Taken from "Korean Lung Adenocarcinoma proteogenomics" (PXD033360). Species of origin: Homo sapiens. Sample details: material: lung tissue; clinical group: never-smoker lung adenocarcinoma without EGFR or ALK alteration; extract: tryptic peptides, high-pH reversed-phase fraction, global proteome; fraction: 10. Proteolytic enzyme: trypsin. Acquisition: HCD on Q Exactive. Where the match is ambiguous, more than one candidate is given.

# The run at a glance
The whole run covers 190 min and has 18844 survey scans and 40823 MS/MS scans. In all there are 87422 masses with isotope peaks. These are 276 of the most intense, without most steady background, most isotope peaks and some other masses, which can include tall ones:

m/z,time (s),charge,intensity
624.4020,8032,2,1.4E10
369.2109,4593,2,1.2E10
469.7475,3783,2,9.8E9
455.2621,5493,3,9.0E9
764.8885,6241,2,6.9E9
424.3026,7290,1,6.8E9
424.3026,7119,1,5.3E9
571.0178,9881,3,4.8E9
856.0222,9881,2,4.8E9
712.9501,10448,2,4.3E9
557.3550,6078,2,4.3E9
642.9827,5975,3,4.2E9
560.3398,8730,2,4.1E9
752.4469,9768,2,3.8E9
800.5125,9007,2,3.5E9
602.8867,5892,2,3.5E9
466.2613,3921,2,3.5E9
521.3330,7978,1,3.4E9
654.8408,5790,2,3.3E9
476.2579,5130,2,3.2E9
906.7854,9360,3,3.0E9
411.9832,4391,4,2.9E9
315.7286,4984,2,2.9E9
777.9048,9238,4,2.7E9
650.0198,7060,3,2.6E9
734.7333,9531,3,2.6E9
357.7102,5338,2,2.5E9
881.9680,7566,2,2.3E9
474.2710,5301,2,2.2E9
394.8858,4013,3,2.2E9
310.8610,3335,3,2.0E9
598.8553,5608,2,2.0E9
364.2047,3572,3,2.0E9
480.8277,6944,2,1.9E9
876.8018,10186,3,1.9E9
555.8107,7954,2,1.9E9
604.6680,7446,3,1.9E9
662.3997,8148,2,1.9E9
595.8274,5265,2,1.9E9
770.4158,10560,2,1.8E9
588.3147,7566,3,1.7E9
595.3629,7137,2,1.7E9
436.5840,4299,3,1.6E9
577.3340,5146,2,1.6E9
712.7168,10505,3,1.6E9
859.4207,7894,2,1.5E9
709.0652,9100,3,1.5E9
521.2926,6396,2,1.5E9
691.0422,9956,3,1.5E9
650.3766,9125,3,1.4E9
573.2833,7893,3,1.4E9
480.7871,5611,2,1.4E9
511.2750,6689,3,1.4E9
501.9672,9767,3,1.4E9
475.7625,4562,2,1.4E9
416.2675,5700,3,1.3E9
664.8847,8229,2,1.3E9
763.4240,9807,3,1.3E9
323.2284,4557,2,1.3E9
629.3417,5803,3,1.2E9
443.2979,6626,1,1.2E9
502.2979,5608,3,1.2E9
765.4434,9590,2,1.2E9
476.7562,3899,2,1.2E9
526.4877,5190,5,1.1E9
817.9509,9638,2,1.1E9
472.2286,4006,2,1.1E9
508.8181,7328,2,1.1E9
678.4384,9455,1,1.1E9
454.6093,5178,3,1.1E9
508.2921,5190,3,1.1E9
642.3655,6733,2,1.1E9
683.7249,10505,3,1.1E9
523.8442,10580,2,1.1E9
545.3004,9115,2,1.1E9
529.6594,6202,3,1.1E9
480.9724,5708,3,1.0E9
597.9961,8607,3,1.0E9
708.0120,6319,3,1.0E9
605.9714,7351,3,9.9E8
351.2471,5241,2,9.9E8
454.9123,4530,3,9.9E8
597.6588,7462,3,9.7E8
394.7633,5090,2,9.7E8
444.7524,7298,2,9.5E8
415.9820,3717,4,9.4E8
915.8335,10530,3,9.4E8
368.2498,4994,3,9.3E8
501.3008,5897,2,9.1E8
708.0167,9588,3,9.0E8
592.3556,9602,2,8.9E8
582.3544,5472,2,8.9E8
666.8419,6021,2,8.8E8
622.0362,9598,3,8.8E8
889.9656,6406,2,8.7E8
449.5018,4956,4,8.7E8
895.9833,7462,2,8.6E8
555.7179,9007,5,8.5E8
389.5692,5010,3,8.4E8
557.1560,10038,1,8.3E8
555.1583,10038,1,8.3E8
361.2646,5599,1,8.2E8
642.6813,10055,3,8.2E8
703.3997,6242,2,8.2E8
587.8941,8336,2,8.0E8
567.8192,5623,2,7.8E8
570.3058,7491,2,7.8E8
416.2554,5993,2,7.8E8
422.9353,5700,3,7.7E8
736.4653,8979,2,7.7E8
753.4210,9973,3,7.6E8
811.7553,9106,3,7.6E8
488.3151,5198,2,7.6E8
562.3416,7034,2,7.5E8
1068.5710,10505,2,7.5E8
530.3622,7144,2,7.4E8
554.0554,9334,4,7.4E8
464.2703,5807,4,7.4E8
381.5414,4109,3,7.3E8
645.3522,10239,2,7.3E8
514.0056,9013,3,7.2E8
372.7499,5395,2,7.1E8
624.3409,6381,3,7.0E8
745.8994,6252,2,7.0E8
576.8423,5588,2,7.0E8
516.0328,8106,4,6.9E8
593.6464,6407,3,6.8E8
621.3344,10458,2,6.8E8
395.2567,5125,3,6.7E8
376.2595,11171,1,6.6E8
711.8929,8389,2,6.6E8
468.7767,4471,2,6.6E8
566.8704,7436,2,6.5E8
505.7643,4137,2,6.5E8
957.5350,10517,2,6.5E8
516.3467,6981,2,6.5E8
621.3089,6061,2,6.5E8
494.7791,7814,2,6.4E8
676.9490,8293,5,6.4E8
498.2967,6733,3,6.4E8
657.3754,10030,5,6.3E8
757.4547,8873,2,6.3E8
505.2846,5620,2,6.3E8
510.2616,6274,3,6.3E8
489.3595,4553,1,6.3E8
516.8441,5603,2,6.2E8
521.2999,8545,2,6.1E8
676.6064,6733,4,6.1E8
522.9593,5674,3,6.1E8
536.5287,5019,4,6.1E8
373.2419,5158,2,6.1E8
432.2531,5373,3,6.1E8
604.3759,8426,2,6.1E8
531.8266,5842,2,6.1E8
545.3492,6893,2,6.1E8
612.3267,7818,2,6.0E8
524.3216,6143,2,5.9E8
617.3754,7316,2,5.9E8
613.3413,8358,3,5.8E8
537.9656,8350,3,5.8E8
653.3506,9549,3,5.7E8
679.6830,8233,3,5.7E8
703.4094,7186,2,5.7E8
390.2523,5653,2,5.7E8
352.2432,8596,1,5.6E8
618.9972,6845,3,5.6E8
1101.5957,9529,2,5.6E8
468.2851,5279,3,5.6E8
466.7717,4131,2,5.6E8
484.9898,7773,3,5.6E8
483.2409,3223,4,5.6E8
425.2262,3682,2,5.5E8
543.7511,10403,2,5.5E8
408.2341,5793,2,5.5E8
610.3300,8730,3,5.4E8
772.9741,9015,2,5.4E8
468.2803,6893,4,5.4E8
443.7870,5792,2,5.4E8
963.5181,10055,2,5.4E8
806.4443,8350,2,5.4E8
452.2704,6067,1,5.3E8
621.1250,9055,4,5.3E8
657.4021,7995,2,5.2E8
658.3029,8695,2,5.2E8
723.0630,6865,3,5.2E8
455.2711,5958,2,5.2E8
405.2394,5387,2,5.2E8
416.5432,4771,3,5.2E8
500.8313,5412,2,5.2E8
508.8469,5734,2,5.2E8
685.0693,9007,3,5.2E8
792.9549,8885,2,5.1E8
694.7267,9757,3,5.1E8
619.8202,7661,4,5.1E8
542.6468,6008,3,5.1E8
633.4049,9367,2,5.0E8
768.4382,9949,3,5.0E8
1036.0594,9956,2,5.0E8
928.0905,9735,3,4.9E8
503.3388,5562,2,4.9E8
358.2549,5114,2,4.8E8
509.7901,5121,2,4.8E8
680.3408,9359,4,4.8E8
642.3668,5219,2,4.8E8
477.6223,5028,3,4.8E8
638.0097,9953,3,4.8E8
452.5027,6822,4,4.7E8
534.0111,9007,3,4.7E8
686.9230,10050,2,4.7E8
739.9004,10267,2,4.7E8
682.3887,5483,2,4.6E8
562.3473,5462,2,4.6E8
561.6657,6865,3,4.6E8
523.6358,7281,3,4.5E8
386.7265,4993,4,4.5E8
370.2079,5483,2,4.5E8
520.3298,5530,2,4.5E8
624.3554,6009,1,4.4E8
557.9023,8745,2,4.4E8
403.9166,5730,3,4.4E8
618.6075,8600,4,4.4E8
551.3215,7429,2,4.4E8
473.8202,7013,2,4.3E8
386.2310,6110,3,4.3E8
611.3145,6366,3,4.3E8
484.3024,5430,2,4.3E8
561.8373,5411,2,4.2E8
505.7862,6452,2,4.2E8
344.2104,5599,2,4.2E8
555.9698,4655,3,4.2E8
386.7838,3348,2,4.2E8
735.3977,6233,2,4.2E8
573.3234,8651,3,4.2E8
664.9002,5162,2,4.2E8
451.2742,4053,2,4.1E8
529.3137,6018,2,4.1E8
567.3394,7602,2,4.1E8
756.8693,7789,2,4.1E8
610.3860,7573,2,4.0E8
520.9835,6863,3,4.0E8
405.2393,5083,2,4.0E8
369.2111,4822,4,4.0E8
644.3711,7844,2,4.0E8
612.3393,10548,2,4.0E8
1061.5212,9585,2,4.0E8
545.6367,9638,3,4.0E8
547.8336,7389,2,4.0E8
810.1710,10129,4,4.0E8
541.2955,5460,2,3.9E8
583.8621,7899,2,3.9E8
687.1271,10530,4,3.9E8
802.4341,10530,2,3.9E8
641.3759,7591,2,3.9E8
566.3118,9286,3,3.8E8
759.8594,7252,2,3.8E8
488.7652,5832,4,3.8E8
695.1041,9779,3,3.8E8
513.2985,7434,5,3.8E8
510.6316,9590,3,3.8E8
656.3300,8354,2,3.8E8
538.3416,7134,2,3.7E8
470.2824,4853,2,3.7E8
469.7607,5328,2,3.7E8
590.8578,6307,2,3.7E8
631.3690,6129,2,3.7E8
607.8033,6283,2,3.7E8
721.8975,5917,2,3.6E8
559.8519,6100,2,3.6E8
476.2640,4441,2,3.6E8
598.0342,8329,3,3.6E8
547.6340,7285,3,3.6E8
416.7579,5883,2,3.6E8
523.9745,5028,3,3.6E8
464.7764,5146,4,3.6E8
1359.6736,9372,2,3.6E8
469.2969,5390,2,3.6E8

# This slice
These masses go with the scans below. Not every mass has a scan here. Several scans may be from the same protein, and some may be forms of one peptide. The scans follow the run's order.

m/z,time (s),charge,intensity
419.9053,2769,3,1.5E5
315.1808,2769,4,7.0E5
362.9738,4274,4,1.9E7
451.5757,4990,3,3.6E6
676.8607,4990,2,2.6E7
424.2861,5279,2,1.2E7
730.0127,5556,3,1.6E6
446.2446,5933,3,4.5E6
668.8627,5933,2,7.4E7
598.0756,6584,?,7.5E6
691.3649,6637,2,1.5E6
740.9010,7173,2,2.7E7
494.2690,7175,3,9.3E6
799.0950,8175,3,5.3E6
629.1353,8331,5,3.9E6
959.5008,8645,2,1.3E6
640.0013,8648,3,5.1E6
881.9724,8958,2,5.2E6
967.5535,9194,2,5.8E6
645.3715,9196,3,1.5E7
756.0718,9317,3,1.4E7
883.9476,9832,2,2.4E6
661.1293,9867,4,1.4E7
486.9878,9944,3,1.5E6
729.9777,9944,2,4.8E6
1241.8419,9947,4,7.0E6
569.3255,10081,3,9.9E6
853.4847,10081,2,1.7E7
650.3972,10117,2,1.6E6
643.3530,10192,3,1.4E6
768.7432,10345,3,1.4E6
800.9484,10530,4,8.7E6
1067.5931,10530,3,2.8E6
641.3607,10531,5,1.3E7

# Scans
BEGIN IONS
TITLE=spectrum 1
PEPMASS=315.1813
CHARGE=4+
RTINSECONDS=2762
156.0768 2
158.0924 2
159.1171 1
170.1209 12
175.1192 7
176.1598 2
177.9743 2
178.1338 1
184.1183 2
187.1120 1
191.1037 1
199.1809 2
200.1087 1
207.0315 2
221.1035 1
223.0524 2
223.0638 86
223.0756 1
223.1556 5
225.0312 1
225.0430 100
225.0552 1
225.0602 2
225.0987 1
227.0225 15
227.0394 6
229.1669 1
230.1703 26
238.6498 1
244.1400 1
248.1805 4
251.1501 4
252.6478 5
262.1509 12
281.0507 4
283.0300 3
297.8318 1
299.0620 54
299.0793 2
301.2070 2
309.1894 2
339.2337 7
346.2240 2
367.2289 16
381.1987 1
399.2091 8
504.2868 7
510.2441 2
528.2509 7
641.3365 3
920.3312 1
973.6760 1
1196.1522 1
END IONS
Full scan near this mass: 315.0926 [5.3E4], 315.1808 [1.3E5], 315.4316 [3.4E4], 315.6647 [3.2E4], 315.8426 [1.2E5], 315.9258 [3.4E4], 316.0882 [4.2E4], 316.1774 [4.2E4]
Annotated peaks:
230.1703 → intact tag
367.2289 → b1
262.1509 → y2
399.2091 → y3
528.2509 → y4
339.2337 → a1
175.1192 → y1
504.2868 → b2
252.6478 → b2^2+
641.3365 → y5
510.2441 → y4-H2O
309.1894 → b3^2+
158.0924 → y1-NH3
184.1183 → b1^2+
381.1987 → y3-H2O
297.8318 → y7^3+
200.1087 → y3^2+
244.1400 → y2-H2O
191.1037 → y3-H2O^2+
Suggested sequence: [TMT6plex]-HHLIEHSR
Reliability: 99%

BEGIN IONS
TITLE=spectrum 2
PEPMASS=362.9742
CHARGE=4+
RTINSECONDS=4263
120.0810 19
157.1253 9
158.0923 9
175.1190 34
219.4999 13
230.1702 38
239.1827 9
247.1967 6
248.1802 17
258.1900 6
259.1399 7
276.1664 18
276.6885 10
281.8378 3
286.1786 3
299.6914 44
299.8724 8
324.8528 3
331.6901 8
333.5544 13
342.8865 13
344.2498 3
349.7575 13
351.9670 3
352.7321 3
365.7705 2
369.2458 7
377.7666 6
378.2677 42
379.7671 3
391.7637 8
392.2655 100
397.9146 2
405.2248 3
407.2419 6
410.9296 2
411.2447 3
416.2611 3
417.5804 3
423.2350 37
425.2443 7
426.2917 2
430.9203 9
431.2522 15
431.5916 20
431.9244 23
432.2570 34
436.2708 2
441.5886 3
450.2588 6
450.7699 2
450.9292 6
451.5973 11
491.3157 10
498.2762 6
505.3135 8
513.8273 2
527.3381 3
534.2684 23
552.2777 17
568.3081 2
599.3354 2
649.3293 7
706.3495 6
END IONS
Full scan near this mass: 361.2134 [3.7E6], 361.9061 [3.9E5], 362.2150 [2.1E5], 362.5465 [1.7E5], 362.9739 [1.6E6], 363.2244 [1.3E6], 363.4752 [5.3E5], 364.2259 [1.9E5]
Annotated peaks:
392.2655 → b3-NH3^2+
230.1702 → intact tag
423.2350 → y3
175.1190 → y1
534.2684 → y4-H2O
120.0810 → Imm-F
276.1664 → y2
552.2777 → y4
342.8865 → b5^3+
158.0923 → y1-NH3
505.3135 → b5-NH3^2+
299.8724 → b4^3+
649.3293 → y5
259.1399 → y2-NH3
706.3495 → y6
405.2248 → y3-H2O
513.8273 → b5^2+
Suggested sequence: [TMT6plex]-RK[TMT6plex]GPEFTR
Reliability: 99%

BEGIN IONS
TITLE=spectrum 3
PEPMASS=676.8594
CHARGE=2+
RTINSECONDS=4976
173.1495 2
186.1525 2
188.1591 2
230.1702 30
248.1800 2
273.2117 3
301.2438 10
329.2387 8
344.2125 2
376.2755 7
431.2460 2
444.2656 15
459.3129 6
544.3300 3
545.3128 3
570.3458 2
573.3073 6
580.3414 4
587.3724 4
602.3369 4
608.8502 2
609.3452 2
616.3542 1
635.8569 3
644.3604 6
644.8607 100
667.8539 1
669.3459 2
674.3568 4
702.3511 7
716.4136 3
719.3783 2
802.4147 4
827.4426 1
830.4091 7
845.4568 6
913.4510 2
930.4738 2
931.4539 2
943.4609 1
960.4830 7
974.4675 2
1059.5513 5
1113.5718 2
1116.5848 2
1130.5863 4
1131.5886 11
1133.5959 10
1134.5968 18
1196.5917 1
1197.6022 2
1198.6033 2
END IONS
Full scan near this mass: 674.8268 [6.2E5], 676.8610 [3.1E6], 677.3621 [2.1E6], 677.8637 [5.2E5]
Annotated peaks:
644.8607 → precursor-CH4SO^2+
230.1702 → intact tag
444.2656 → b2
301.2438 → a1
329.2387 → b1
702.3511 → b4
830.4091 → b5
960.4830 → y6-CH4SO
376.2755 → y1
845.4568 → y5-CH4SO
459.3129 → y2-CH4SO
573.3073 → b3
587.3724 → y3-CH4SO
802.4147 → a5
674.3568 → a4
545.3128 → a3
716.4136 → y4-CH4SO
913.4510 → b6-CH4SO
667.8539 → precursor-H2O^2+
Suggested sequence: [TMT6plex]-VDEEQM[Oxidation]K[TMT6plex]
Reliability: 99%

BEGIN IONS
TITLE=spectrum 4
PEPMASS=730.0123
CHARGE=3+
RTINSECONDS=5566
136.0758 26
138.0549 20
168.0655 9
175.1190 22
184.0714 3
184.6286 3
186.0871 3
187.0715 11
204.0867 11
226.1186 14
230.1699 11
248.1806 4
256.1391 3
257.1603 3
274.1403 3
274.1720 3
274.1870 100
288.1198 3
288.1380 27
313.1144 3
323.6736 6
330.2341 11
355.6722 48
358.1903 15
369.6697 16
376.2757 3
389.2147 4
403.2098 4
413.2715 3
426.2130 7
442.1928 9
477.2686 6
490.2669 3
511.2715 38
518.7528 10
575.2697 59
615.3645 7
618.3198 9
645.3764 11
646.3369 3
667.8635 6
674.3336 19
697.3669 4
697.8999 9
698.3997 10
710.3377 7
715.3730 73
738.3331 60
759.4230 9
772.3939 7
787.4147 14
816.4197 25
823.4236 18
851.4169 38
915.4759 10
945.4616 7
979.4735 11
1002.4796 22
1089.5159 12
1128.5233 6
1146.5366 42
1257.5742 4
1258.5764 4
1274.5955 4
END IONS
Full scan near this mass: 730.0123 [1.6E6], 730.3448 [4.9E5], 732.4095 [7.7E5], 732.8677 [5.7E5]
Annotated peaks: -
Suggested sequence: unassigned

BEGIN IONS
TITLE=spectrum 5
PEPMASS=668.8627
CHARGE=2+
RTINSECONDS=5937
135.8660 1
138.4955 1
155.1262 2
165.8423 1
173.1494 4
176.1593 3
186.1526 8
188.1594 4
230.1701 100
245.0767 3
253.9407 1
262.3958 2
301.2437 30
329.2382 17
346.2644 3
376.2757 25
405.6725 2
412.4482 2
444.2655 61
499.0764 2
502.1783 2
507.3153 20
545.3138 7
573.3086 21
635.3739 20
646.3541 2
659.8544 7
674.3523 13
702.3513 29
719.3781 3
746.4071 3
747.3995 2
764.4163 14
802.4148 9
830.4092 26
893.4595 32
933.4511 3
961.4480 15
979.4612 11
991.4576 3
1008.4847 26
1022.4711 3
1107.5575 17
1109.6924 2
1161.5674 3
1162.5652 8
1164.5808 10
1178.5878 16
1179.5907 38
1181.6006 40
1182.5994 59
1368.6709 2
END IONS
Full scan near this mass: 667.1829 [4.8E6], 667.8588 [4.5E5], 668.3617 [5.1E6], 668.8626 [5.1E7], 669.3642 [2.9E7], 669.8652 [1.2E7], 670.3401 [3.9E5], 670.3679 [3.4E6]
Compared with scan 3, the neutral mass is about 15.99 Da lighter. The peaks in common include that scan's b1, b2, b3, b4, b5 and y1.
Annotated peaks:
230.1701 → intact tag
444.2655 → b2
893.4595 → y5
301.2437 → a1
702.3513 → b4
1008.4847 → y6
830.4092 → b5
376.2757 → y1
573.3086 → b3
635.3739 → y3
507.3153 → y2
329.2382 → b1
961.4480 → b6
764.4163 → y4
674.3523 → a4
802.4148 → a5
545.3138 → a3
659.8544 → precursor-H2O^2+
746.4071 → y4-H2O
933.4511 → a6
991.4576 → y6-NH3
245.0767 → int DE
502.1783 → int DEEQ
Suggested sequence: [TMT6plex]-VDEEQMK[TMT6plex]
Reliability: 99%

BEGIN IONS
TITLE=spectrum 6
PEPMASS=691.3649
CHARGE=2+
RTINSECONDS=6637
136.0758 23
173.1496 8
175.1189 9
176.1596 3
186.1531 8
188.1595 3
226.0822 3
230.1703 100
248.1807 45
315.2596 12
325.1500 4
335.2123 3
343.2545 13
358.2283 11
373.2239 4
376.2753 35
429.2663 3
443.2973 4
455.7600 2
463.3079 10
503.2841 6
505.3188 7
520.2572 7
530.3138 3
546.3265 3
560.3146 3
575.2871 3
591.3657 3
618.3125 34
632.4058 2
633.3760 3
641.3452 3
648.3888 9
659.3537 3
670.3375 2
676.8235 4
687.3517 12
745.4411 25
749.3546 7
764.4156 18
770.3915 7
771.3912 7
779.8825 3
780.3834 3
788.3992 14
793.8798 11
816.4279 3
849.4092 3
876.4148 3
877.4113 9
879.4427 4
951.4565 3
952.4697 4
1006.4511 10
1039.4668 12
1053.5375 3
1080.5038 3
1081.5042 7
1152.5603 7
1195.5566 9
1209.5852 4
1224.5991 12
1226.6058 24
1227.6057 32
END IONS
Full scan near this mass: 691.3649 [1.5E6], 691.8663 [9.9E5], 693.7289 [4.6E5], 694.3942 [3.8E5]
Annotated peaks:
230.1703 → intact tag
376.2753 → y1
618.3125 → b3
764.4156 → y4
343.2545 → b1
315.2596 → a1
1039.4668 → y6
1006.4511 → b6
877.4113 → b5
749.3546 → b4
505.3188 → y2
503.2841 → b2
879.4427 → y5
849.4092 → a5
633.3760 → y3
Suggested sequence: [TMT6plex]-LC[Carbamidomethyl]DMQEK[TMT6plex]
Reliability: 99%

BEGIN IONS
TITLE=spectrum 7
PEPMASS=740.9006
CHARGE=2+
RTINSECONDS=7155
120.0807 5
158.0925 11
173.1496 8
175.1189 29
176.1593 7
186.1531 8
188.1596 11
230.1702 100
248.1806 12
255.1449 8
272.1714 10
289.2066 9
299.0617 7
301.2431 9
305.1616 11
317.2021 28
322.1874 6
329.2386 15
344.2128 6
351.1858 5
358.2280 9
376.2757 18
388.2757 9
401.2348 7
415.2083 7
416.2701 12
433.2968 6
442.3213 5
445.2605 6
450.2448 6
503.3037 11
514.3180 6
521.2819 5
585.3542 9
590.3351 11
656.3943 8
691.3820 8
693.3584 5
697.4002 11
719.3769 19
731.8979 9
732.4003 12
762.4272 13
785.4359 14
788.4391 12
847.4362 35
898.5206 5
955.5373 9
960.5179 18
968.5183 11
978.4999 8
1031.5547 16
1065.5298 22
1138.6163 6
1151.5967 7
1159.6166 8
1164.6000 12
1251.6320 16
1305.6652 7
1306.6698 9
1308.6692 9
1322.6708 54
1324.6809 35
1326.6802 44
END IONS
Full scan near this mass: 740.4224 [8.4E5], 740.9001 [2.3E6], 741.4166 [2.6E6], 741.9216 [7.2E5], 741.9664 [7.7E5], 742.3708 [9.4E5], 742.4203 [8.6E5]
Annotated peaks:
230.1702 → intact tag
847.4362 → b6
175.1189 → y1
317.2021 → b1
1065.5298 → y9
719.3769 → b5
960.5179 → b7
1031.5547 → b8
762.4272 → y6
416.2701 → b2
732.4003 → precursor-H2O^2+ M+1
1164.6000 → y10
590.3351 → b4
305.1616 → y2-NH3
503.3037 → b3
158.0925 → y1-NH3
731.8979 → precursor-H2O^2+
289.2066 → a1
388.2757 → a2
978.4999 → y8
1159.6166 → b9
691.3820 → a5
322.1874 → y2
450.2448 → y3
120.0807 → Imm-F
521.2819 → y4
Suggested sequence: [TMT6plex]-SVSSEQLAQFR
Reliability: 99%

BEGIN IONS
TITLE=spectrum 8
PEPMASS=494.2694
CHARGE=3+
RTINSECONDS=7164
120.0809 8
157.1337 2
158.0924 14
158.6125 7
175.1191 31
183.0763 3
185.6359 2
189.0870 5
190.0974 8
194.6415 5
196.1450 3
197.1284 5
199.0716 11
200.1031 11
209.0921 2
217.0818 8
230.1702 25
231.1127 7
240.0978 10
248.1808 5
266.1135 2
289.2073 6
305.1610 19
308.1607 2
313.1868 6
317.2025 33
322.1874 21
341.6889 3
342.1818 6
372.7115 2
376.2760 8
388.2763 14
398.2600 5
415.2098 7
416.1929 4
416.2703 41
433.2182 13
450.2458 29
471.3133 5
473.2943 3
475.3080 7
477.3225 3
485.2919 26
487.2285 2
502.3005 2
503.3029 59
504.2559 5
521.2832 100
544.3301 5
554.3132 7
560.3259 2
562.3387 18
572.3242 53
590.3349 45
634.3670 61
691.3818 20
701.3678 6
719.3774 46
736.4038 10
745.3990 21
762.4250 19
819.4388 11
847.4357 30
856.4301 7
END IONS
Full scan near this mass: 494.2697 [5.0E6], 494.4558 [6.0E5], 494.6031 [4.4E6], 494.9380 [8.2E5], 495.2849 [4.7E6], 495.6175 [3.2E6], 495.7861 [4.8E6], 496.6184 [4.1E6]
Same neutral mass as scan 7, in a different charge state and at about the same time. Recurring here: that scan's b4, b5, b6, y1, y2, y3, y4 and y6.
Annotated peaks:
521.2832 → y4
634.3670 → y5
503.3029 → b3
572.3242 → b4-H2O
719.3774 → b5
590.3349 → b4
416.2703 → b2
317.2025 → b1
175.1191 → y1
847.4357 → b6
450.2458 → y3
485.2919 → b3-H2O
230.1702 → intact tag
322.1874 → y2
745.3990 → y6-NH3
691.3818 → a5
762.4250 → y6
305.1610 → y2-NH3
562.3387 → a4
388.2763 → a2
158.0924 → y1-NH3
433.2182 → y3-NH3
199.0716 → int SE-H2O
819.4388 → a6
200.1031 → int AQ
217.0818 → int SE
120.0809 → Imm-F
475.3080 → a3
313.1868 → int QLA
289.2073 → a1
701.3678 → b5-H2O
504.2559 → y4-NH3
398.2600 → b2-H2O
189.0870 → int SE-CO
Suggested sequence: [TMT6plex]-SVSSEQLAQFR
Reliability: 99%

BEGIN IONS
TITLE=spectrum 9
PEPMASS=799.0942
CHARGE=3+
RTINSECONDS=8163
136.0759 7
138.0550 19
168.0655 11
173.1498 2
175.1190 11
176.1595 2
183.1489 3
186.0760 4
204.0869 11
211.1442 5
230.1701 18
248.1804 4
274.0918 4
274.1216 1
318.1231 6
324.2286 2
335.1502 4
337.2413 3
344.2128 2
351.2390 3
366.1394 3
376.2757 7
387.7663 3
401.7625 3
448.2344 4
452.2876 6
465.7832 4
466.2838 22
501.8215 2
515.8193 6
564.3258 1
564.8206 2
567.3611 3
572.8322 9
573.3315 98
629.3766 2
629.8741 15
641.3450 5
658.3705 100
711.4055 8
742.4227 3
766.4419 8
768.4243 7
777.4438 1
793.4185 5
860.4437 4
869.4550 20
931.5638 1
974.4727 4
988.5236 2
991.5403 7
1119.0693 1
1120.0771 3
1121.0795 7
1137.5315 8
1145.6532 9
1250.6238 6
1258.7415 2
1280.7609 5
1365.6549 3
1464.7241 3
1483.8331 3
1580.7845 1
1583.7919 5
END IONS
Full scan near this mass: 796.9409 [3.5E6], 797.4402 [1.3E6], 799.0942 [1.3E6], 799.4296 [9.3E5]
Annotated peaks:
658.3705 → y5
573.3315 → b6^2+
466.2838 → b4^2+
869.4550 → b11^2+
230.1701 → intact tag
629.8741 → b7^2+
175.1190 → y1
1145.6532 → b6
711.4055 → b8^2+
1137.5315 → y9
768.4243 → b9^2+
136.0759 → Imm-Y
318.1231 → y2-NH3
515.8193 → b5^2+
1250.6238 → y10
211.1442 → int PL
793.4185 → precursor-NH3^3+
641.3450 → y5-NH3
974.4727 → y8
335.1502 → y2
448.2344 → y3
1464.7241 → y12
1365.6549 → y11
401.7625 → b3^2+
183.1489 → int PL-CO
351.2390 → b2^2+
344.2128 → b1
324.2286 → int PLI
1258.7415 → b7
564.8206 → b6-NH3^2+
564.3258 → b6-H2O^2+
274.1216 → int IC[Carbamidomethyl]
931.5638 → b4
Suggested sequence: [TMT6plex]-NK[TMT6plex]TEVDIYNSDPLIC[Carbamidomethyl]R
Reliability: 99%

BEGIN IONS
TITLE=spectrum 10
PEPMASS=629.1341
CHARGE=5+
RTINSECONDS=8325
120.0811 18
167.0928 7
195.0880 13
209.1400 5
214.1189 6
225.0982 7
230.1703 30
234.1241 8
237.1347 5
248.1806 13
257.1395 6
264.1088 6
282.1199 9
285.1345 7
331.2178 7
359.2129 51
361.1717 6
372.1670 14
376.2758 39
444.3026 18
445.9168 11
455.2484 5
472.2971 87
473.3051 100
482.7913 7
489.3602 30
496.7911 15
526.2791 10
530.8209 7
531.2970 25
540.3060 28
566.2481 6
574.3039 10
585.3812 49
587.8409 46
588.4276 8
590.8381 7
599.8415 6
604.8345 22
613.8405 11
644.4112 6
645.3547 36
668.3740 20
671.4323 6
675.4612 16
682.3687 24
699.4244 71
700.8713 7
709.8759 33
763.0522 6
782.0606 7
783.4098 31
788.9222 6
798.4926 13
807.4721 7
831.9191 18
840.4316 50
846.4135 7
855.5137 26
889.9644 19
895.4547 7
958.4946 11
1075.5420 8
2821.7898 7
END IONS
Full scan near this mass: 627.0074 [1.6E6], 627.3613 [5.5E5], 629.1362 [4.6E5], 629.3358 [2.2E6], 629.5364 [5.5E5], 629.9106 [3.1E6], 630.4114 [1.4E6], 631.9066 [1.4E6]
Annotated peaks:
473.3051 → y6^2+
472.2971 → b2
699.4244 → b4
359.2129 → b1
840.4316 → y12^2+
585.3812 → b3
587.8409 → y8^2+
376.2758 → y1
645.3547 → y9^2+
709.8759 → y10^2+
783.4098 → y11^2+
230.1703 → intact tag
489.3602 → y2
540.3060 → b8^2+
855.5137 → b6
531.2970 → b8-H2O^2+
682.3687 → b10^2+
604.8345 → b9-H2O^2+
889.9644 → y13^2+
444.3026 → a2
831.9191 → y12-NH3^2+
120.0811 → Imm-F
675.4612 → y4
496.7911 → b7^2+
372.1670 → int HSF
798.4926 → b5
195.0880 → int GH
958.4946 → y14^2+
613.8405 → b9^2+
282.1199 → int GHS
588.4276 → y3
1075.5420 → y16^2+
331.2178 → a1
530.8209 → y7^2+
285.1345 → int FH
167.0928 → int GH-CO
782.0606 → y18^3+
225.0982 → int HS
700.8713 → y10-H2O^2+
671.4323 → a4
788.9222 → b12^2+
257.1395 → int FH-CO
214.1189 → int NV
763.0522 → y17^3+
264.1088 → int GHS-H2O
455.2484 → b10^3+
237.1347 → int HV
209.1400 → int HV-CO
Suggested sequence: [TMT6plex]-EIINVGHSFHVNFEDNDNRSVLK[TMT6plex]
Reliability: 99%

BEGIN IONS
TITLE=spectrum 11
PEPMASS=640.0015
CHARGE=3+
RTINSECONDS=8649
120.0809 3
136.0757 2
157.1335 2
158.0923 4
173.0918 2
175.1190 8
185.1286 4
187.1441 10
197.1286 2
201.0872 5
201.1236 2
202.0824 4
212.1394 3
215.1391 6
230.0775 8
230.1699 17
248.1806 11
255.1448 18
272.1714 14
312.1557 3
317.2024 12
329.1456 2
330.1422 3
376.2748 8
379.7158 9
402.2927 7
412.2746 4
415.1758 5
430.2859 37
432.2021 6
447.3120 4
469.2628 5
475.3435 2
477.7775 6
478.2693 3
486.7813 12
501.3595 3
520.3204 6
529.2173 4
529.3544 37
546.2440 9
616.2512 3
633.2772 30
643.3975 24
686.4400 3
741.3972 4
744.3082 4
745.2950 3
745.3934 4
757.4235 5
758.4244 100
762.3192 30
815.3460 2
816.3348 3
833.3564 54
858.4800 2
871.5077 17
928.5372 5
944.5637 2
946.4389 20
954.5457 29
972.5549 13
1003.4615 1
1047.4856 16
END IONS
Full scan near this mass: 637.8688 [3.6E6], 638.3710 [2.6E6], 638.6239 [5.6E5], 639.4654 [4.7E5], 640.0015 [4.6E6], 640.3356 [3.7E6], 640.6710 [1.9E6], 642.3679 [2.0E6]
Annotated peaks:
758.4244 → b5
833.3564 → y7
529.3544 → b3
430.2859 → b2
762.3192 → y6
633.2772 → y5
954.5457 → b7-H2O
643.3975 → b4
946.4389 → y8
255.1448 → y2-NH3
230.1699 → intact tag
871.5077 → b6
1047.4856 → y9
272.1714 → y2
972.5549 → b7
317.2024 → b1
187.1441 → int LT-CO
546.2440 → y4
175.1190 → y1
230.0775 → int ND
402.2927 → a2
215.1391 → int LT
432.2021 → y3
415.1758 → y3-NH3
201.0872 → int AE
185.1286 → int IA
744.3082 → y6-H2O
529.2173 → y4-NH3
412.2746 → b2-H2O
202.0824 → int SN
158.0923 → y1-NH3
741.3972 → b5-NH3
501.3595 → a3
816.3348 → y7-NH3
745.2950 → y6-NH3
616.2512 → y5-NH3
157.1335 → int IA-CO
944.5637 → a7
815.3460 → y7-H2O
197.1286 → int LT-H2O
173.0918 → int AE-CO
329.1456 → int VND
Suggested sequence: [TMT6plex]-SIVNDLTIAESNC[Carbamidomethyl]PR
Reliability: 99%

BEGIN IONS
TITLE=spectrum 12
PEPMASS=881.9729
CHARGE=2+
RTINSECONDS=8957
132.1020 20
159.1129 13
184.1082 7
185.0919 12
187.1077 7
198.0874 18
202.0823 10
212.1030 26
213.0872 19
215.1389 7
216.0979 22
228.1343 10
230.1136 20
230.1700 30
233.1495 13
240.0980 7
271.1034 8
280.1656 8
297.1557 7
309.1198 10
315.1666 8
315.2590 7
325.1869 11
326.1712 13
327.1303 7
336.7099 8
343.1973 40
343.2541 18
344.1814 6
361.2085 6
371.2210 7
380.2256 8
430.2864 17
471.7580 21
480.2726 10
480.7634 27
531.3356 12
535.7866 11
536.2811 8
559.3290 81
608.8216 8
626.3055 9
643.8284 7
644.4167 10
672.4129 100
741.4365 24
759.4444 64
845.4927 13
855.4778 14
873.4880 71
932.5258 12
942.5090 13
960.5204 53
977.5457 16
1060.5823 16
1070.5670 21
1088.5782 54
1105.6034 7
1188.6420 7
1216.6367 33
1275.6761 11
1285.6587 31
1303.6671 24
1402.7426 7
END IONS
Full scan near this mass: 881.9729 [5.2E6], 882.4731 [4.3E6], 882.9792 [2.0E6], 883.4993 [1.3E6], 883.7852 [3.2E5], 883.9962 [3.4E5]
Annotated peaks:
672.4129 → b4
559.3290 → b3
873.4880 → b6
759.4444 → b5
1088.5782 → b8
960.5204 → b7
343.1973 → y3-H2O
1216.6367 → b9
1285.6587 → b10-H2O
230.1700 → intact tag
212.1030 → int QT-H2O
1303.6671 → b10
741.4365 → b5-H2O
216.0979 → int SQ
1070.5670 → b8-H2O
132.1020 → y1
230.1136 → int QT
343.2541 → b1
198.0874 → int SQ-H2O
430.2864 → b2
1060.5823 → a8
855.4778 → b6-H2O
159.1129 → int SV-CO
942.5090 → b7-H2O
845.4927 → a6
233.1495 → y2
932.5258 → a7
531.3356 → a3
1275.6761 → a10
644.4167 → a4
228.1343 → int VQ
202.0823 → int SN
315.1666 → int LSN
1402.7426 → b11
187.1077 → int SV
1188.6420 → a9
297.1557 → int LSN-H2O
315.2590 → a1
215.1389 → y2-H2O
344.1814 → y3-NH3
361.2085 → y3
Suggested sequence: [TMT6plex]-LSELSNSQQSVQTL
Reliability: 99%

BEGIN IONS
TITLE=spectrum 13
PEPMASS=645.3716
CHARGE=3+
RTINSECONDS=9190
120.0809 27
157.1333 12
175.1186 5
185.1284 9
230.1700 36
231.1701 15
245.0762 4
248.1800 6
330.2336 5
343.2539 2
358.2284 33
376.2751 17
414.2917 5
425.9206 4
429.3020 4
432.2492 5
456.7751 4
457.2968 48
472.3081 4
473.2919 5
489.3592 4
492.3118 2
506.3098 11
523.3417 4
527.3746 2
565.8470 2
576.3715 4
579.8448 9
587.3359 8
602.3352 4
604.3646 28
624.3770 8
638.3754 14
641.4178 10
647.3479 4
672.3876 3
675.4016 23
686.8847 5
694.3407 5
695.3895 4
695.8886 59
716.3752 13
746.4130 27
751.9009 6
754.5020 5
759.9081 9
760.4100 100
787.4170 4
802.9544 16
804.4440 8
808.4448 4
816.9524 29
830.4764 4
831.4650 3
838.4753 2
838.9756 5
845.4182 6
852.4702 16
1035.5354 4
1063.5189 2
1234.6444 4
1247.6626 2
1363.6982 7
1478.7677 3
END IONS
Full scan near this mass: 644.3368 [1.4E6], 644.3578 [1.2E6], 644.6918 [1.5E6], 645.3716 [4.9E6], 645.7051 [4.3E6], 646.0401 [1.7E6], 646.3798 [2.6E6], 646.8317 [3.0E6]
Annotated peaks:
760.4100 → b9^2+
695.8886 → b8^2+
457.2968 → b2
230.1700 → intact tag
358.2284 → b1
816.9524 → b10^2+
604.3646 → b3
120.0809 → Imm-F
675.4016 → b4
852.4702 → b11^2+
231.1701 → y2
638.3754 → b7^2+
716.3752 → int ENK[TMT6plex]D
157.1333 → int IA-CO
185.1284 → int IA
804.4440 → b5
587.3359 → b3-NH3
751.9009 → b9-NH3^2+
330.2336 → a1
473.2919 → int K[TMT6plex]D
686.8847 → b8-H2O^2+
245.0762 → int DE
429.3020 → a2
602.3352 → int K[TMT6plex]DE
472.3081 → int NK[TMT6plex]
576.3715 → a3
787.4170 → b5-NH3
808.4448 → b10-NH3^2+
672.3876 → int AENK[TMT6plex]
Suggested sequence: [TMT6plex]-QVFAENK[TMT6plex]DEIALV
Reliability: 99%

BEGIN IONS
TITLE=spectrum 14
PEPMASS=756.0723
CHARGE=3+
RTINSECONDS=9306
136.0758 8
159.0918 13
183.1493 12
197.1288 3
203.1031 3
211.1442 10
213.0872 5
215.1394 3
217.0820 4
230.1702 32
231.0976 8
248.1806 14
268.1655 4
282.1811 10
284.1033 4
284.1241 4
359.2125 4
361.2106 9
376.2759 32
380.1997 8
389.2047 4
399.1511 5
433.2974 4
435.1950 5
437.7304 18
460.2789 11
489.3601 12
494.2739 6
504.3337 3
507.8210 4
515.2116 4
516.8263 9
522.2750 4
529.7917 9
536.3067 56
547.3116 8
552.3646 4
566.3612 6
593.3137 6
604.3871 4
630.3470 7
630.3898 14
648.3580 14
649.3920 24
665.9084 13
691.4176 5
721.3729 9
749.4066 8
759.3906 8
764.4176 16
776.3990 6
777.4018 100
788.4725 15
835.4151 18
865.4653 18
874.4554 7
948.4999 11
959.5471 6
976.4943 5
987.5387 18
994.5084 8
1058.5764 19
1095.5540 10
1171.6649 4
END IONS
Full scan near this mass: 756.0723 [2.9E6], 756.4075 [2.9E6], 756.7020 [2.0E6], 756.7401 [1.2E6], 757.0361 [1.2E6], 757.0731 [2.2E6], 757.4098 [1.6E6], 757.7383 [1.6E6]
Annotated peaks:
777.4018 → b5
536.3067 → y2
376.2759 → y1
230.1702 → intact tag
649.3920 → y3
1058.5764 → b8
865.4653 → y5
987.5387 → b7
764.4176 → y4
648.3580 → b4
183.1493 → int PL-CO
460.2789 → b2
211.1442 → int PL
282.1811 → int PLA
1095.5540 → y7
361.2106 → b1
759.3906 → b5-H2O
749.4066 → a5
231.0976 → int TE
547.3116 → b3
994.5084 → y6
874.4554 → b6
630.3470 → b4-H2O
959.5471 → a7
976.4943 → y6-H2O
213.0872 → int TE-H2O
217.0820 → int TD
1171.6649 → b9
215.1394 → int LT
197.1288 → int LT-H2O
203.1031 → int TE-CO
Suggested sequence: [TMT6plex]-MVSTEPLALTETDIC[Carbamidomethyl]K[TMT6plex]
Reliability: 99%

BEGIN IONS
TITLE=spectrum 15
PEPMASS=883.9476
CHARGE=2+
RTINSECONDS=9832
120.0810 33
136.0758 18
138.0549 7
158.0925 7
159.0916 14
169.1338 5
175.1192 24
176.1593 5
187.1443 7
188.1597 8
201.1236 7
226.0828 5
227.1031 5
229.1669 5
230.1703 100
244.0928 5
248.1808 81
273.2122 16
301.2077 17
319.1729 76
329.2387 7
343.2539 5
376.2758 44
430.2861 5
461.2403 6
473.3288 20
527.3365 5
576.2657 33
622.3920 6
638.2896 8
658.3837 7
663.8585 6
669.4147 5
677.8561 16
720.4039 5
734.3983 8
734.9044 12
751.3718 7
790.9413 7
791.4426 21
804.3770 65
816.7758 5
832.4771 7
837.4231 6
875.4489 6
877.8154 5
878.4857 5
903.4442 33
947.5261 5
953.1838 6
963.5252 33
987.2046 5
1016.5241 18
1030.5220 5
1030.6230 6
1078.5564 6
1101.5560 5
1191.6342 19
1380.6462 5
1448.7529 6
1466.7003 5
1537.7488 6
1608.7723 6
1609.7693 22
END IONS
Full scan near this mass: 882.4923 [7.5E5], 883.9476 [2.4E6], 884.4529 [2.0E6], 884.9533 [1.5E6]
Annotated peaks:
230.1703 → intact tag
319.1729 → y3
804.3770 → b5
120.0810 → Imm-F
903.4442 → b6
576.2657 → b3
963.5252 → y9
175.1192 → y1
1191.6342 → y11
1016.5241 → b7
301.2077 → b1
273.2122 → a1
638.2896 → y6
751.3718 → y7
158.0925 → y1-NH3
461.2403 → b2
875.4489 → precursor-NH3^2+
1078.5564 → y10
1466.7003 → y13
Suggested sequence: [TMT6plex]-AC[Carbamidomethyl]N[Deamidated]LDVILGFDGSR
Reliability: 99%

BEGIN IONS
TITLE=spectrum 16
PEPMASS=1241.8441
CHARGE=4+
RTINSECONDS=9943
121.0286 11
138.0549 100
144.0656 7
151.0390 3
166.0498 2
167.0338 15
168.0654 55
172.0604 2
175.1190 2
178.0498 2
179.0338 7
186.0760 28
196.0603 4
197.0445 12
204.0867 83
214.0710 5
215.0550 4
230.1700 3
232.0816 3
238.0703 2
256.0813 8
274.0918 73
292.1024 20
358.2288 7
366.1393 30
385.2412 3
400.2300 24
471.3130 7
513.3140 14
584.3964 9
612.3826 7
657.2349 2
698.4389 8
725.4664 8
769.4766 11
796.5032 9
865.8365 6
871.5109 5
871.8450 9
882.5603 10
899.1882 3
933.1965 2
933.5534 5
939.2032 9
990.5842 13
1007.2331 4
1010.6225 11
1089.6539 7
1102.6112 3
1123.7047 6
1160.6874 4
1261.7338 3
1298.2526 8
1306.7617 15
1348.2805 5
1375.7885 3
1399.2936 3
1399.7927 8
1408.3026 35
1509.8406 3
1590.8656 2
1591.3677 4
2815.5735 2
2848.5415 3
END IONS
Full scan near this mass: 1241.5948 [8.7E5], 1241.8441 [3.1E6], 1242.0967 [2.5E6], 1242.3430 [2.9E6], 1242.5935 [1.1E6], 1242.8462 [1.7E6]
Annotated peaks:
138.0549 → ox HexNAc fragment
204.0867 → ox HexNAc
274.0918 → ox NeuAc-H2O
168.0654 → ox HexNAc-2H2O
1408.3026 → Y1^2+
366.1393 → ox HexHexNAc
186.0760 → ox HexNAc-H2O
400.2300 → y4
292.1024 → ox NeuAc
1306.7617 → Y0^2+
513.3140 → y5
990.5842 → y10
769.4766 → b5
1010.6225 → b7
882.5603 → b6
871.8450 → Y0^3+ M+1
796.5032 → y8
939.2032 → Y1^3+
584.3964 → b3
698.4389 → b4
725.4664 → y7
144.0656 → ox HexNAc fragment
471.3130 → b2
612.3826 → y6
358.2288 → b1
1089.6539 → y11
1123.7047 → b8
933.5534 → y9
871.5109 → Y0^3+
1160.6874 → y12
1591.3677 → Y3^2+ M+1
230.1700 → intact tag
1509.8406 → Y2^2+
1375.7885 → y14
1261.7338 → y13
657.2349 → ox HexHexNAcNeuAc
175.1190 → y1
1590.8656 → Y3^2+
Suggested sequence: [TMT6plex]-QLINALQINNTAVGHALVLPAGR with an N-glycan of about 2352 Da, composition not settled
Reliability: 90%

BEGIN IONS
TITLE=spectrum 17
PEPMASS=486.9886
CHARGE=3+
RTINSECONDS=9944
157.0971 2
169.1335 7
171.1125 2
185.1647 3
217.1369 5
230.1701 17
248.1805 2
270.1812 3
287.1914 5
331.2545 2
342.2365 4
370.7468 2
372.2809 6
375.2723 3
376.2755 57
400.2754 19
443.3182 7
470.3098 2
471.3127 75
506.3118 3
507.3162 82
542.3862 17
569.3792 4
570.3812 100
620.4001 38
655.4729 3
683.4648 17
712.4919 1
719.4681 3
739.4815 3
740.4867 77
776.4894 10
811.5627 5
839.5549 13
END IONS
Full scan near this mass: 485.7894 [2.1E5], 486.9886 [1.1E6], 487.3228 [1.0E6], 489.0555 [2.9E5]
Annotated peaks:
570.3812 → b4
507.3162 → y2
740.4867 → b6
471.3127 → b3
376.2755 → y1
620.4001 → y3
400.2754 → b2
230.1701 → intact tag
683.4648 → b5
542.3862 → a4
839.5549 → b7
776.4894 → y5
443.3182 → a3
372.2809 → a2
287.1914 → b1
811.5627 → a7
655.4729 → a5
719.4681 → y4
270.1812 → int VIG
171.1125 → int AV
157.0971 → int GV
712.4919 → a6
Suggested sequence: [TMT6plex]-GLAVIGVLMK[TMT6plex]
Reliability: 99%

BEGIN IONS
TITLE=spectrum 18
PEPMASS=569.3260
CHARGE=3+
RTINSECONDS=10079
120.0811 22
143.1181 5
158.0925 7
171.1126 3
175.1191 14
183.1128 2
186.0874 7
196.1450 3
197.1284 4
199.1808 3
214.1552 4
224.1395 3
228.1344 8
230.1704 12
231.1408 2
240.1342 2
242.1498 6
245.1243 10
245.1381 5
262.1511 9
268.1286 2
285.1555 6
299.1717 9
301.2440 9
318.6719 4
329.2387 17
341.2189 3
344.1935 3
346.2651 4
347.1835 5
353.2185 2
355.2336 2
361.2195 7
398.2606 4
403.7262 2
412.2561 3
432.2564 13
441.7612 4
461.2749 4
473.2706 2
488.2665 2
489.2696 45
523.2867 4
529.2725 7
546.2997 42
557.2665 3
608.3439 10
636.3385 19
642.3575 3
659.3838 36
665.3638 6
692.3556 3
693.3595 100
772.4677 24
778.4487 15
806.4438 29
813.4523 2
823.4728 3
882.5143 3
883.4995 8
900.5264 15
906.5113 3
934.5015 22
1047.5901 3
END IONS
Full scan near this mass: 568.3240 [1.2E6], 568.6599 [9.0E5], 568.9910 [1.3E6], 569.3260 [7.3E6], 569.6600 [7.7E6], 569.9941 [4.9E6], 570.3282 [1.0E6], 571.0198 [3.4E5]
Annotated peaks:
693.3595 → b4
489.2696 → b2
546.2997 → y5
659.3838 → y6
806.4438 → b5
772.4677 → y7
120.0811 → Imm-F
934.5015 → b6
636.3385 → b3
329.2387 → b1
900.5264 → y8
778.4487 → a5
175.1191 → y1
432.2564 → y4
230.1704 → intact tag
245.1243 → y2-NH3
608.3439 → a3
299.1717 → int GIQ
262.1511 → y2
301.2440 → a1
228.1344 → int LN
883.4995 → y8-NH3
186.0874 → int NA
158.0925 → y1-NH3
529.2725 → y5-NH3
361.2195 → y3
665.3638 → a4
242.1498 → int IQ
285.1555 → int NAV
143.1181 → int GI-CO
461.2749 → a2
441.7612 → y8-H2O^2+
214.1552 → int IQ-CO
344.1935 → y3-NH3
906.5113 → a6
341.2189 → int LLN
412.2561 → int GIQL
642.3575 → y6-NH3
1047.5901 → b7
882.5143 → y8-H2O
171.1126 → int GI
355.2336 → int IQL
Suggested sequence: [TMT6plex]-VC[Carbamidomethyl]FGIQLLNAVSR
Reliability: 99%

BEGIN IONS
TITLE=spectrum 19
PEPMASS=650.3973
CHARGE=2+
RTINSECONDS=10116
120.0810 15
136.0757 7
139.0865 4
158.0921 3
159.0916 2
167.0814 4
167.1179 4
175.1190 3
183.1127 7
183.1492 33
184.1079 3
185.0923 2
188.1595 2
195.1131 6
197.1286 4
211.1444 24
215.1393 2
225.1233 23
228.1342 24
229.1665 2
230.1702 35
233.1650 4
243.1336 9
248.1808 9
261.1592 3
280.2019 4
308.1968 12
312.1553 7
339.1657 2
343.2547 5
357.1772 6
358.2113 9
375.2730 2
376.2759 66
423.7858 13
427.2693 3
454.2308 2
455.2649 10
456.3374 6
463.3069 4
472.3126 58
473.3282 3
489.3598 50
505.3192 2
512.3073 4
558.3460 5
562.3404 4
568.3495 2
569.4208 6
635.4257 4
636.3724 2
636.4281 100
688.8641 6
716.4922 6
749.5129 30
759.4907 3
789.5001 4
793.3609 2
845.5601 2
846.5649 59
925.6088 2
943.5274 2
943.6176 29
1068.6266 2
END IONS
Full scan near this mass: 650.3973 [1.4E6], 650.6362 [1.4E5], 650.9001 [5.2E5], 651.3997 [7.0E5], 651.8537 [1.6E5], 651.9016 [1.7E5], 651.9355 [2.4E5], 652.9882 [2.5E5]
Annotated peaks:
636.4281 → y3
376.2759 → y1
846.5649 → y5
472.3126 → y6^2+
489.3598 → y2
230.1702 → intact tag
183.1492 → int PI-CO
749.5129 → y4
943.6176 → y6
211.1444 → int PI
228.1342 → int LN
225.1233 → b2-H2O
120.0810 → Imm-F
423.7858 → y5^2+
308.1968 → int PPI
455.2649 → int PPIF
243.1336 → b2
358.2113 → int PIF
195.1131 → int PP
357.1772 → b3
167.1179 → int PP-CO
233.1650 → int IF-CO
261.1592 → int IF
568.3495 → int PPIFL
215.1393 → a2
339.1657 → b3-H2O
454.2308 → b4
Suggested sequence: [Acetyl]-SLNPPIFLK[TMT6plex]
Reliability: 99%

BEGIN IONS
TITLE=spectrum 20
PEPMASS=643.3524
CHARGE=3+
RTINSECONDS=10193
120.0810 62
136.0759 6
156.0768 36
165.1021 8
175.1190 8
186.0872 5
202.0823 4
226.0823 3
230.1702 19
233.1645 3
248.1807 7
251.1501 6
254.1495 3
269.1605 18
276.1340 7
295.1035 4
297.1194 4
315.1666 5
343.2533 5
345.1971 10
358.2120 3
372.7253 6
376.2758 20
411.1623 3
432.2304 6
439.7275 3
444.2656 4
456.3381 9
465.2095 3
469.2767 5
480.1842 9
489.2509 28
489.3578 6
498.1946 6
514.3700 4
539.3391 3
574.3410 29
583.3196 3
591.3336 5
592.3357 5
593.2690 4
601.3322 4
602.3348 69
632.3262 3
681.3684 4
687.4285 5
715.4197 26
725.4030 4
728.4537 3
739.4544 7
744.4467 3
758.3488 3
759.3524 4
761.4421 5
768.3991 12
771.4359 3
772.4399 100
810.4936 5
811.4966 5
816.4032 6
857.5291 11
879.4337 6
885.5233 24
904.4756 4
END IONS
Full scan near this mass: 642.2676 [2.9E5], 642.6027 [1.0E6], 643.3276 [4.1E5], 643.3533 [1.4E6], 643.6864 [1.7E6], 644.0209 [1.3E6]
Annotated peaks:
772.4399 → b6
602.3348 → b4
120.0810 → Imm-F
156.0768 → y1
574.3410 → a4
489.2509 → b3
715.4197 → b5
885.5233 → b7
230.1702 → intact tag
269.1605 → y2
768.3991 → y7
857.5291 → a7
345.1971 → b1
276.1340 → int FQ
432.2304 → b2
251.1501 → y2-H2O
879.4337 → y8-NH3
687.4285 → a5
315.1666 → int NSL
469.2767 → y4
186.0872 → int QG
202.0823 → int NS
744.4467 → a6
583.3196 → y5
439.7275 → y8-H2O^2+
Suggested sequence: [TMT6plex]-DSGLLGLFQGQNSLLH
Reliability: 99%

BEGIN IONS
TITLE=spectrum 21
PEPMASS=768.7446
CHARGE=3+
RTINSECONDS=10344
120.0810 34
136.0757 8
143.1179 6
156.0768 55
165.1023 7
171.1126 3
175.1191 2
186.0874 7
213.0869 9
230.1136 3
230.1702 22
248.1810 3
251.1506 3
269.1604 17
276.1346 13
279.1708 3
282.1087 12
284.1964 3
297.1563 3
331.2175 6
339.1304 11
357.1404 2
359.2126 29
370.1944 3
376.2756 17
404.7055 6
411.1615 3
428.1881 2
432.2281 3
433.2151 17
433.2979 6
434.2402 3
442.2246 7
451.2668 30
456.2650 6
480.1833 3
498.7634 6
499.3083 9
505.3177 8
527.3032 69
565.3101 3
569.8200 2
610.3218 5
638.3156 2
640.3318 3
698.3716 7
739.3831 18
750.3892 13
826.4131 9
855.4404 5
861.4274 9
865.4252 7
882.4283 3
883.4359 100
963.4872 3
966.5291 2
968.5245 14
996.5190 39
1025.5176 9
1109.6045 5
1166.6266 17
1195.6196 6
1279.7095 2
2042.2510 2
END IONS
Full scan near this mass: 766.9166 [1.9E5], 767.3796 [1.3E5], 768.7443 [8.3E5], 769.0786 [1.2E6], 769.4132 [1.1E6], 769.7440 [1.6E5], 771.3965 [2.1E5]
Annotated peaks:
883.4359 → b7
527.3032 → b3
156.0768 → y1
996.5190 → b8
120.0810 → Imm-F
451.2668 → y4
359.2126 → b1
230.1702 → intact tag
739.3831 → b5
1166.6266 → b10
269.1604 → y2
968.5245 → a8
750.3892 → y7
276.1346 → int FQ
861.4274 → y8-NH3
499.3083 → a3
1025.5176 → y9
213.0869 → int PD
826.4131 → b6
186.0874 → int QG
865.4252 → b7-H2O
331.2175 → a1
143.1179 → int GL-CO
456.2650 → b2
1195.6196 → y11
1109.6045 → b9
855.4404 → a7
251.1506 → y2-H2O
284.1964 → int GLL
565.3101 → y5
297.1563 → int NS[Dehydrated]L
171.1126 → int GL
428.1881 → int QGQN
1279.7095 → b11
357.1404 → int PDSG
Suggested sequence: [TMT6plex]-EPAPDSGLLGLFQGQNS[Dehydrated]LLH
Reliability: 90%

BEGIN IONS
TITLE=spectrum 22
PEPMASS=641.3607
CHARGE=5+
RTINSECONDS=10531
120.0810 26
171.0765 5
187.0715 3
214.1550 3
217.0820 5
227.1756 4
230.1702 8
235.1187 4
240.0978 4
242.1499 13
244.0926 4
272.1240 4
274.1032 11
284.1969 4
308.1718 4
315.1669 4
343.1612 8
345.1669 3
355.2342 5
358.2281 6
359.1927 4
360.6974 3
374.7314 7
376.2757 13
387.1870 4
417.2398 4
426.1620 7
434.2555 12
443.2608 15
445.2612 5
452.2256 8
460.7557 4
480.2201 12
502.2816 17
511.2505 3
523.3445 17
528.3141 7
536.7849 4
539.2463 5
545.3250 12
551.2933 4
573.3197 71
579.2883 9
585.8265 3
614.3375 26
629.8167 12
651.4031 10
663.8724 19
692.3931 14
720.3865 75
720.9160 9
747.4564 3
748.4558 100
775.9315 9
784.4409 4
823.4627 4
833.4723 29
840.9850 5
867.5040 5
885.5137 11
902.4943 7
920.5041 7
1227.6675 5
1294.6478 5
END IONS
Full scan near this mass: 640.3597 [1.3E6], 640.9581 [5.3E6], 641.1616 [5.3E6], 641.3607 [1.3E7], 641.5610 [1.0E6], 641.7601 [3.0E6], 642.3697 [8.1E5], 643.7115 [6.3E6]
Annotated peaks:
748.4558 → y4
720.3865 → b5
573.3197 → b4
833.4723 → b6
120.0810 → Imm-F
614.3375 → y9^2+
663.8724 → y10^2+
502.2816 → b3
523.3445 → y2
443.2608 → y5^2+
692.3931 → a5
376.2757 → y1
242.1499 → int LQ
545.3250 → a4
274.1032 → int SEG
885.5137 → y5
651.4031 → y3
775.9315 → y12-NH3^2+
230.1702 → intact tag
343.1612 → int VGDA
374.7314 → y4^2+
920.5041 → b7
528.3141 → y7^2+
902.4943 → b7-H2O
358.2281 → b1
355.2342 → int ILQ
840.9850 → y13^2+
445.2612 → b2
217.0820 → int SE
1227.6675 → y9
1294.6478 → b11
244.0926 → int GDA
235.1187 → int HP
272.1240 → int VGD
308.1718 → int AVH
387.1870 → int SEGL
227.1756 → int LI
284.1969 → int GLI
784.4409 → y12^2+
187.0715 → int EG
585.8265 → y8^2+
214.1550 → int LQ-CO
Suggested sequence: [TMT6plex]-QSGAFLSTSEGLILQLVGDAVHPQFK[TMT6plex] with an M+2 precursor
Reliability: 99%

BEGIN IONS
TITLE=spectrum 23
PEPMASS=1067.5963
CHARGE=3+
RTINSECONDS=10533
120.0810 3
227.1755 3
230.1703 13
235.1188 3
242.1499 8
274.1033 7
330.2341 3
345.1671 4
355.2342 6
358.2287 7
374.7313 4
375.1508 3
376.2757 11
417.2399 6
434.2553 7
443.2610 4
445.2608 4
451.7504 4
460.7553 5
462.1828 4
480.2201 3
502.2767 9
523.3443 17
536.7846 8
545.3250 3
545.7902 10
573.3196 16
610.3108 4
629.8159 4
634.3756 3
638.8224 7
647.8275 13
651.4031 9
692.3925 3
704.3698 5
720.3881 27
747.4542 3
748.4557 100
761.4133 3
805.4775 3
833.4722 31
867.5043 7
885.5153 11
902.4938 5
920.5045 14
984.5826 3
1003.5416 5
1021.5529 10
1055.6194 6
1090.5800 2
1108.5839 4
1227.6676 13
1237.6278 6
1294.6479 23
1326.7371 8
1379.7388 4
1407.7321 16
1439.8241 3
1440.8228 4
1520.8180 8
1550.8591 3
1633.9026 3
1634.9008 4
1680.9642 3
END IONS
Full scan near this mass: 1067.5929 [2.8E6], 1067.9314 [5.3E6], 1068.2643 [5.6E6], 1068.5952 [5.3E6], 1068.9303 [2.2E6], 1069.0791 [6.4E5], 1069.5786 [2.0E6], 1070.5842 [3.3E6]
Annotated peaks:
748.4557 → y4
833.4722 → b6
720.3881 → b5
1294.6479 → b11
523.3443 → y2
573.3196 → b4
1407.7321 → b12
920.5045 → b7
1227.6676 → y9
230.1703 → intact tag
885.5153 → y5
376.2757 → y1
1021.5529 → b8
651.4031 → y3
1326.7371 → y10
1520.8180 → b13
242.1499 → int LQ
358.2287 → b1
274.1033 → int SEG
355.2342 → int ILQ
1055.6194 → y7
1237.6278 → b10
1003.5416 → b8-H2O
902.4938 → b7-H2O
1440.8228 → y11 M+1
374.7313 → y4^2+
445.2608 → b2
1108.5839 → b9
443.2610 → y5^2+
1379.7388 → a12
1634.9008 → b14 M+1
692.3925 → a5
545.3250 → a4
1439.8241 → y11
235.1188 → int HP
1633.9026 → b14
984.5826 → y6
227.1755 → int LI
330.2341 → a1
1680.9642 → y13
375.1508 → int TSEG
1550.8591 → y12-NH3
805.4775 → a6
120.0810 → Imm-F
634.3756 → y3-NH3
1090.5800 → b9-H2O
Suggested sequence: [TMT6plex]-QSGAFLSTSEGLILQLVGDAVHPQFK[TMT6plex]
Reliability: 99%

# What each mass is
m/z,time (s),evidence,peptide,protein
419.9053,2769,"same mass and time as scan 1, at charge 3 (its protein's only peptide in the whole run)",[TMT6plex]-HHLIEHSR,ZEB2 (rests on one peptide)
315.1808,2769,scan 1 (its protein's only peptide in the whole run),[TMT6plex]-HHLIEHSR,ZEB2 (rests on one peptide)
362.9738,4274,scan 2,[TMT6plex]-RK[TMT6plex]GPEFTR,RPRD1B
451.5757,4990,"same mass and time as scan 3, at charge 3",[TMT6plex]-VDEEQM[Oxidation]K[TMT6plex],XRCC5
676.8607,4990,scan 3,[TMT6plex]-VDEEQM[Oxidation]K[TMT6plex],XRCC5
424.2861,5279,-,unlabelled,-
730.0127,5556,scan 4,unlabelled,-
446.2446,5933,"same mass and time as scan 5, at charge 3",[TMT6plex]-VDEEQMK[TMT6plex],XRCC5
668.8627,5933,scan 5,[TMT6plex]-VDEEQMK[TMT6plex],XRCC5
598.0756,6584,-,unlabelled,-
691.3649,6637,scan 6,[TMT6plex]-LC[Carbamidomethyl]DMQEK[TMT6plex],ISOC2
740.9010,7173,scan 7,[TMT6plex]-SVSSEQLAQFR,CA1
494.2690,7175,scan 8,[TMT6plex]-SVSSEQLAQFR,CA1
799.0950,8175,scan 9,[TMT6plex]-NK[TMT6plex]TEVDIYNSDPLIC[Carbamidomethyl]R,MGLL
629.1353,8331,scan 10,[TMT6plex]-EIINVGHSFHVNFEDNDNRSVLK[TMT6plex],CA1
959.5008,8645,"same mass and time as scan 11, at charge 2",[TMT6plex]-SIVNDLTIAESNC[Carbamidomethyl]PR,COL6A3
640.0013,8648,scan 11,[TMT6plex]-SIVNDLTIAESNC[Carbamidomethyl]PR,COL6A3
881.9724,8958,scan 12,[TMT6plex]-LSELSNSQQSVQTL,RPRD1B (or a close relative)
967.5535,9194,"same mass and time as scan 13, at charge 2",[TMT6plex]-QVFAENK[TMT6plex]DEIALV,XRCC5
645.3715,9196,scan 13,[TMT6plex]-QVFAENK[TMT6plex]DEIALV,XRCC5
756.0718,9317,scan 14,[TMT6plex]-MVSTEPLALTETDIC[Carbamidomethyl]K[TMT6plex],COL6A3
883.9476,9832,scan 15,[TMT6plex]-AC[Carbamidomethyl]N[Deamidated]LDVILGFDGSR,COL6A3
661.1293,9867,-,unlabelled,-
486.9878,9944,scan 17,[TMT6plex]-GLAVIGVLMK[TMT6plex],CA1
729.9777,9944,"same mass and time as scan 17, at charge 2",[TMT6plex]-GLAVIGVLMK[TMT6plex],CA1
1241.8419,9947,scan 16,[TMT6plex]-QLINALQINNTAVGHALVLPAGR carrying about 2352 Da of N-glycan of unsettled composition,COL6A3
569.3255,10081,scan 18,[TMT6plex]-VC[Carbamidomethyl]FGIQLLNAVSR,MGLL
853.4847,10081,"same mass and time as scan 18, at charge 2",[TMT6plex]-VC[Carbamidomethyl]FGIQLLNAVSR,MGLL
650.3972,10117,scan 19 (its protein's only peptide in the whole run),[Acetyl]-SLNPPIFLK[TMT6plex],DTWD1 (rests on one peptide)
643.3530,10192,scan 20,[TMT6plex]-DSGLLGLFQGQNSLLH,ISOC2
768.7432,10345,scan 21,[TMT6plex]-EPAPDSGLLGLFQGQNS[Dehydrated]LLH,ISOC2
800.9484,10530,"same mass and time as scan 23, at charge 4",[TMT6plex]-QSGAFLSTSEGLILQLVGDAVHPQFK[TMT6plex],ISOC2
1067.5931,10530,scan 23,[TMT6plex]-QSGAFLSTSEGLILQLVGDAVHPQFK[TMT6plex],ISOC2
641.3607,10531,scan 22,[TMT6plex]-QSGAFLSTSEGLILQLVGDAVHPQFK[TMT6plex] with an M+2 precursor,ISOC2

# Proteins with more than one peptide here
- Scans 2 and 12: 2 peptides of Regulation of nuclear pre-mRNA domain-containing protein 1B (RPRD1B, Q9NQG5). These scans cover residues 13-26 and 72-79 of its 326 residues. 1 of the peptides could also come from a close relative.
- Scans 3, 5 and 13: 2 peptides of X-ray repair cross-complementing protein 5 (XRCC5, P13010). These scans cover residues 45-57 and 326-332 of its 732 residues.
- Scans 6, 20, 21, 22 and 23: 4 peptides of Isochorismatase domain-containing protein 2 (ISOC2, Q96AB3). These scans cover residues 20-26, 153-178 and 186-205 of its 205 residues.
- Scans 7, 8, 10 and 17: 3 peptides of Carbonic anhydrase 1 (CA1, P00915). These scans cover residues 59-81, 141-150 and 218-228 of its 261 residues.
- Scans 9 and 18: 2 peptides of Monoglyceride lipase (MGLL, Q99685). These scans cover residues 187-202 and 207-219 of its 303 residues.
- Scans 11, 14, 15 and 16: 4 peptides of Collagen alpha-3(VI) chain (COL6A3, P12111). These scans cover residues 1834-1847, 2427-2441, 2550-2572 and 3098-3113 of its 3177 residues.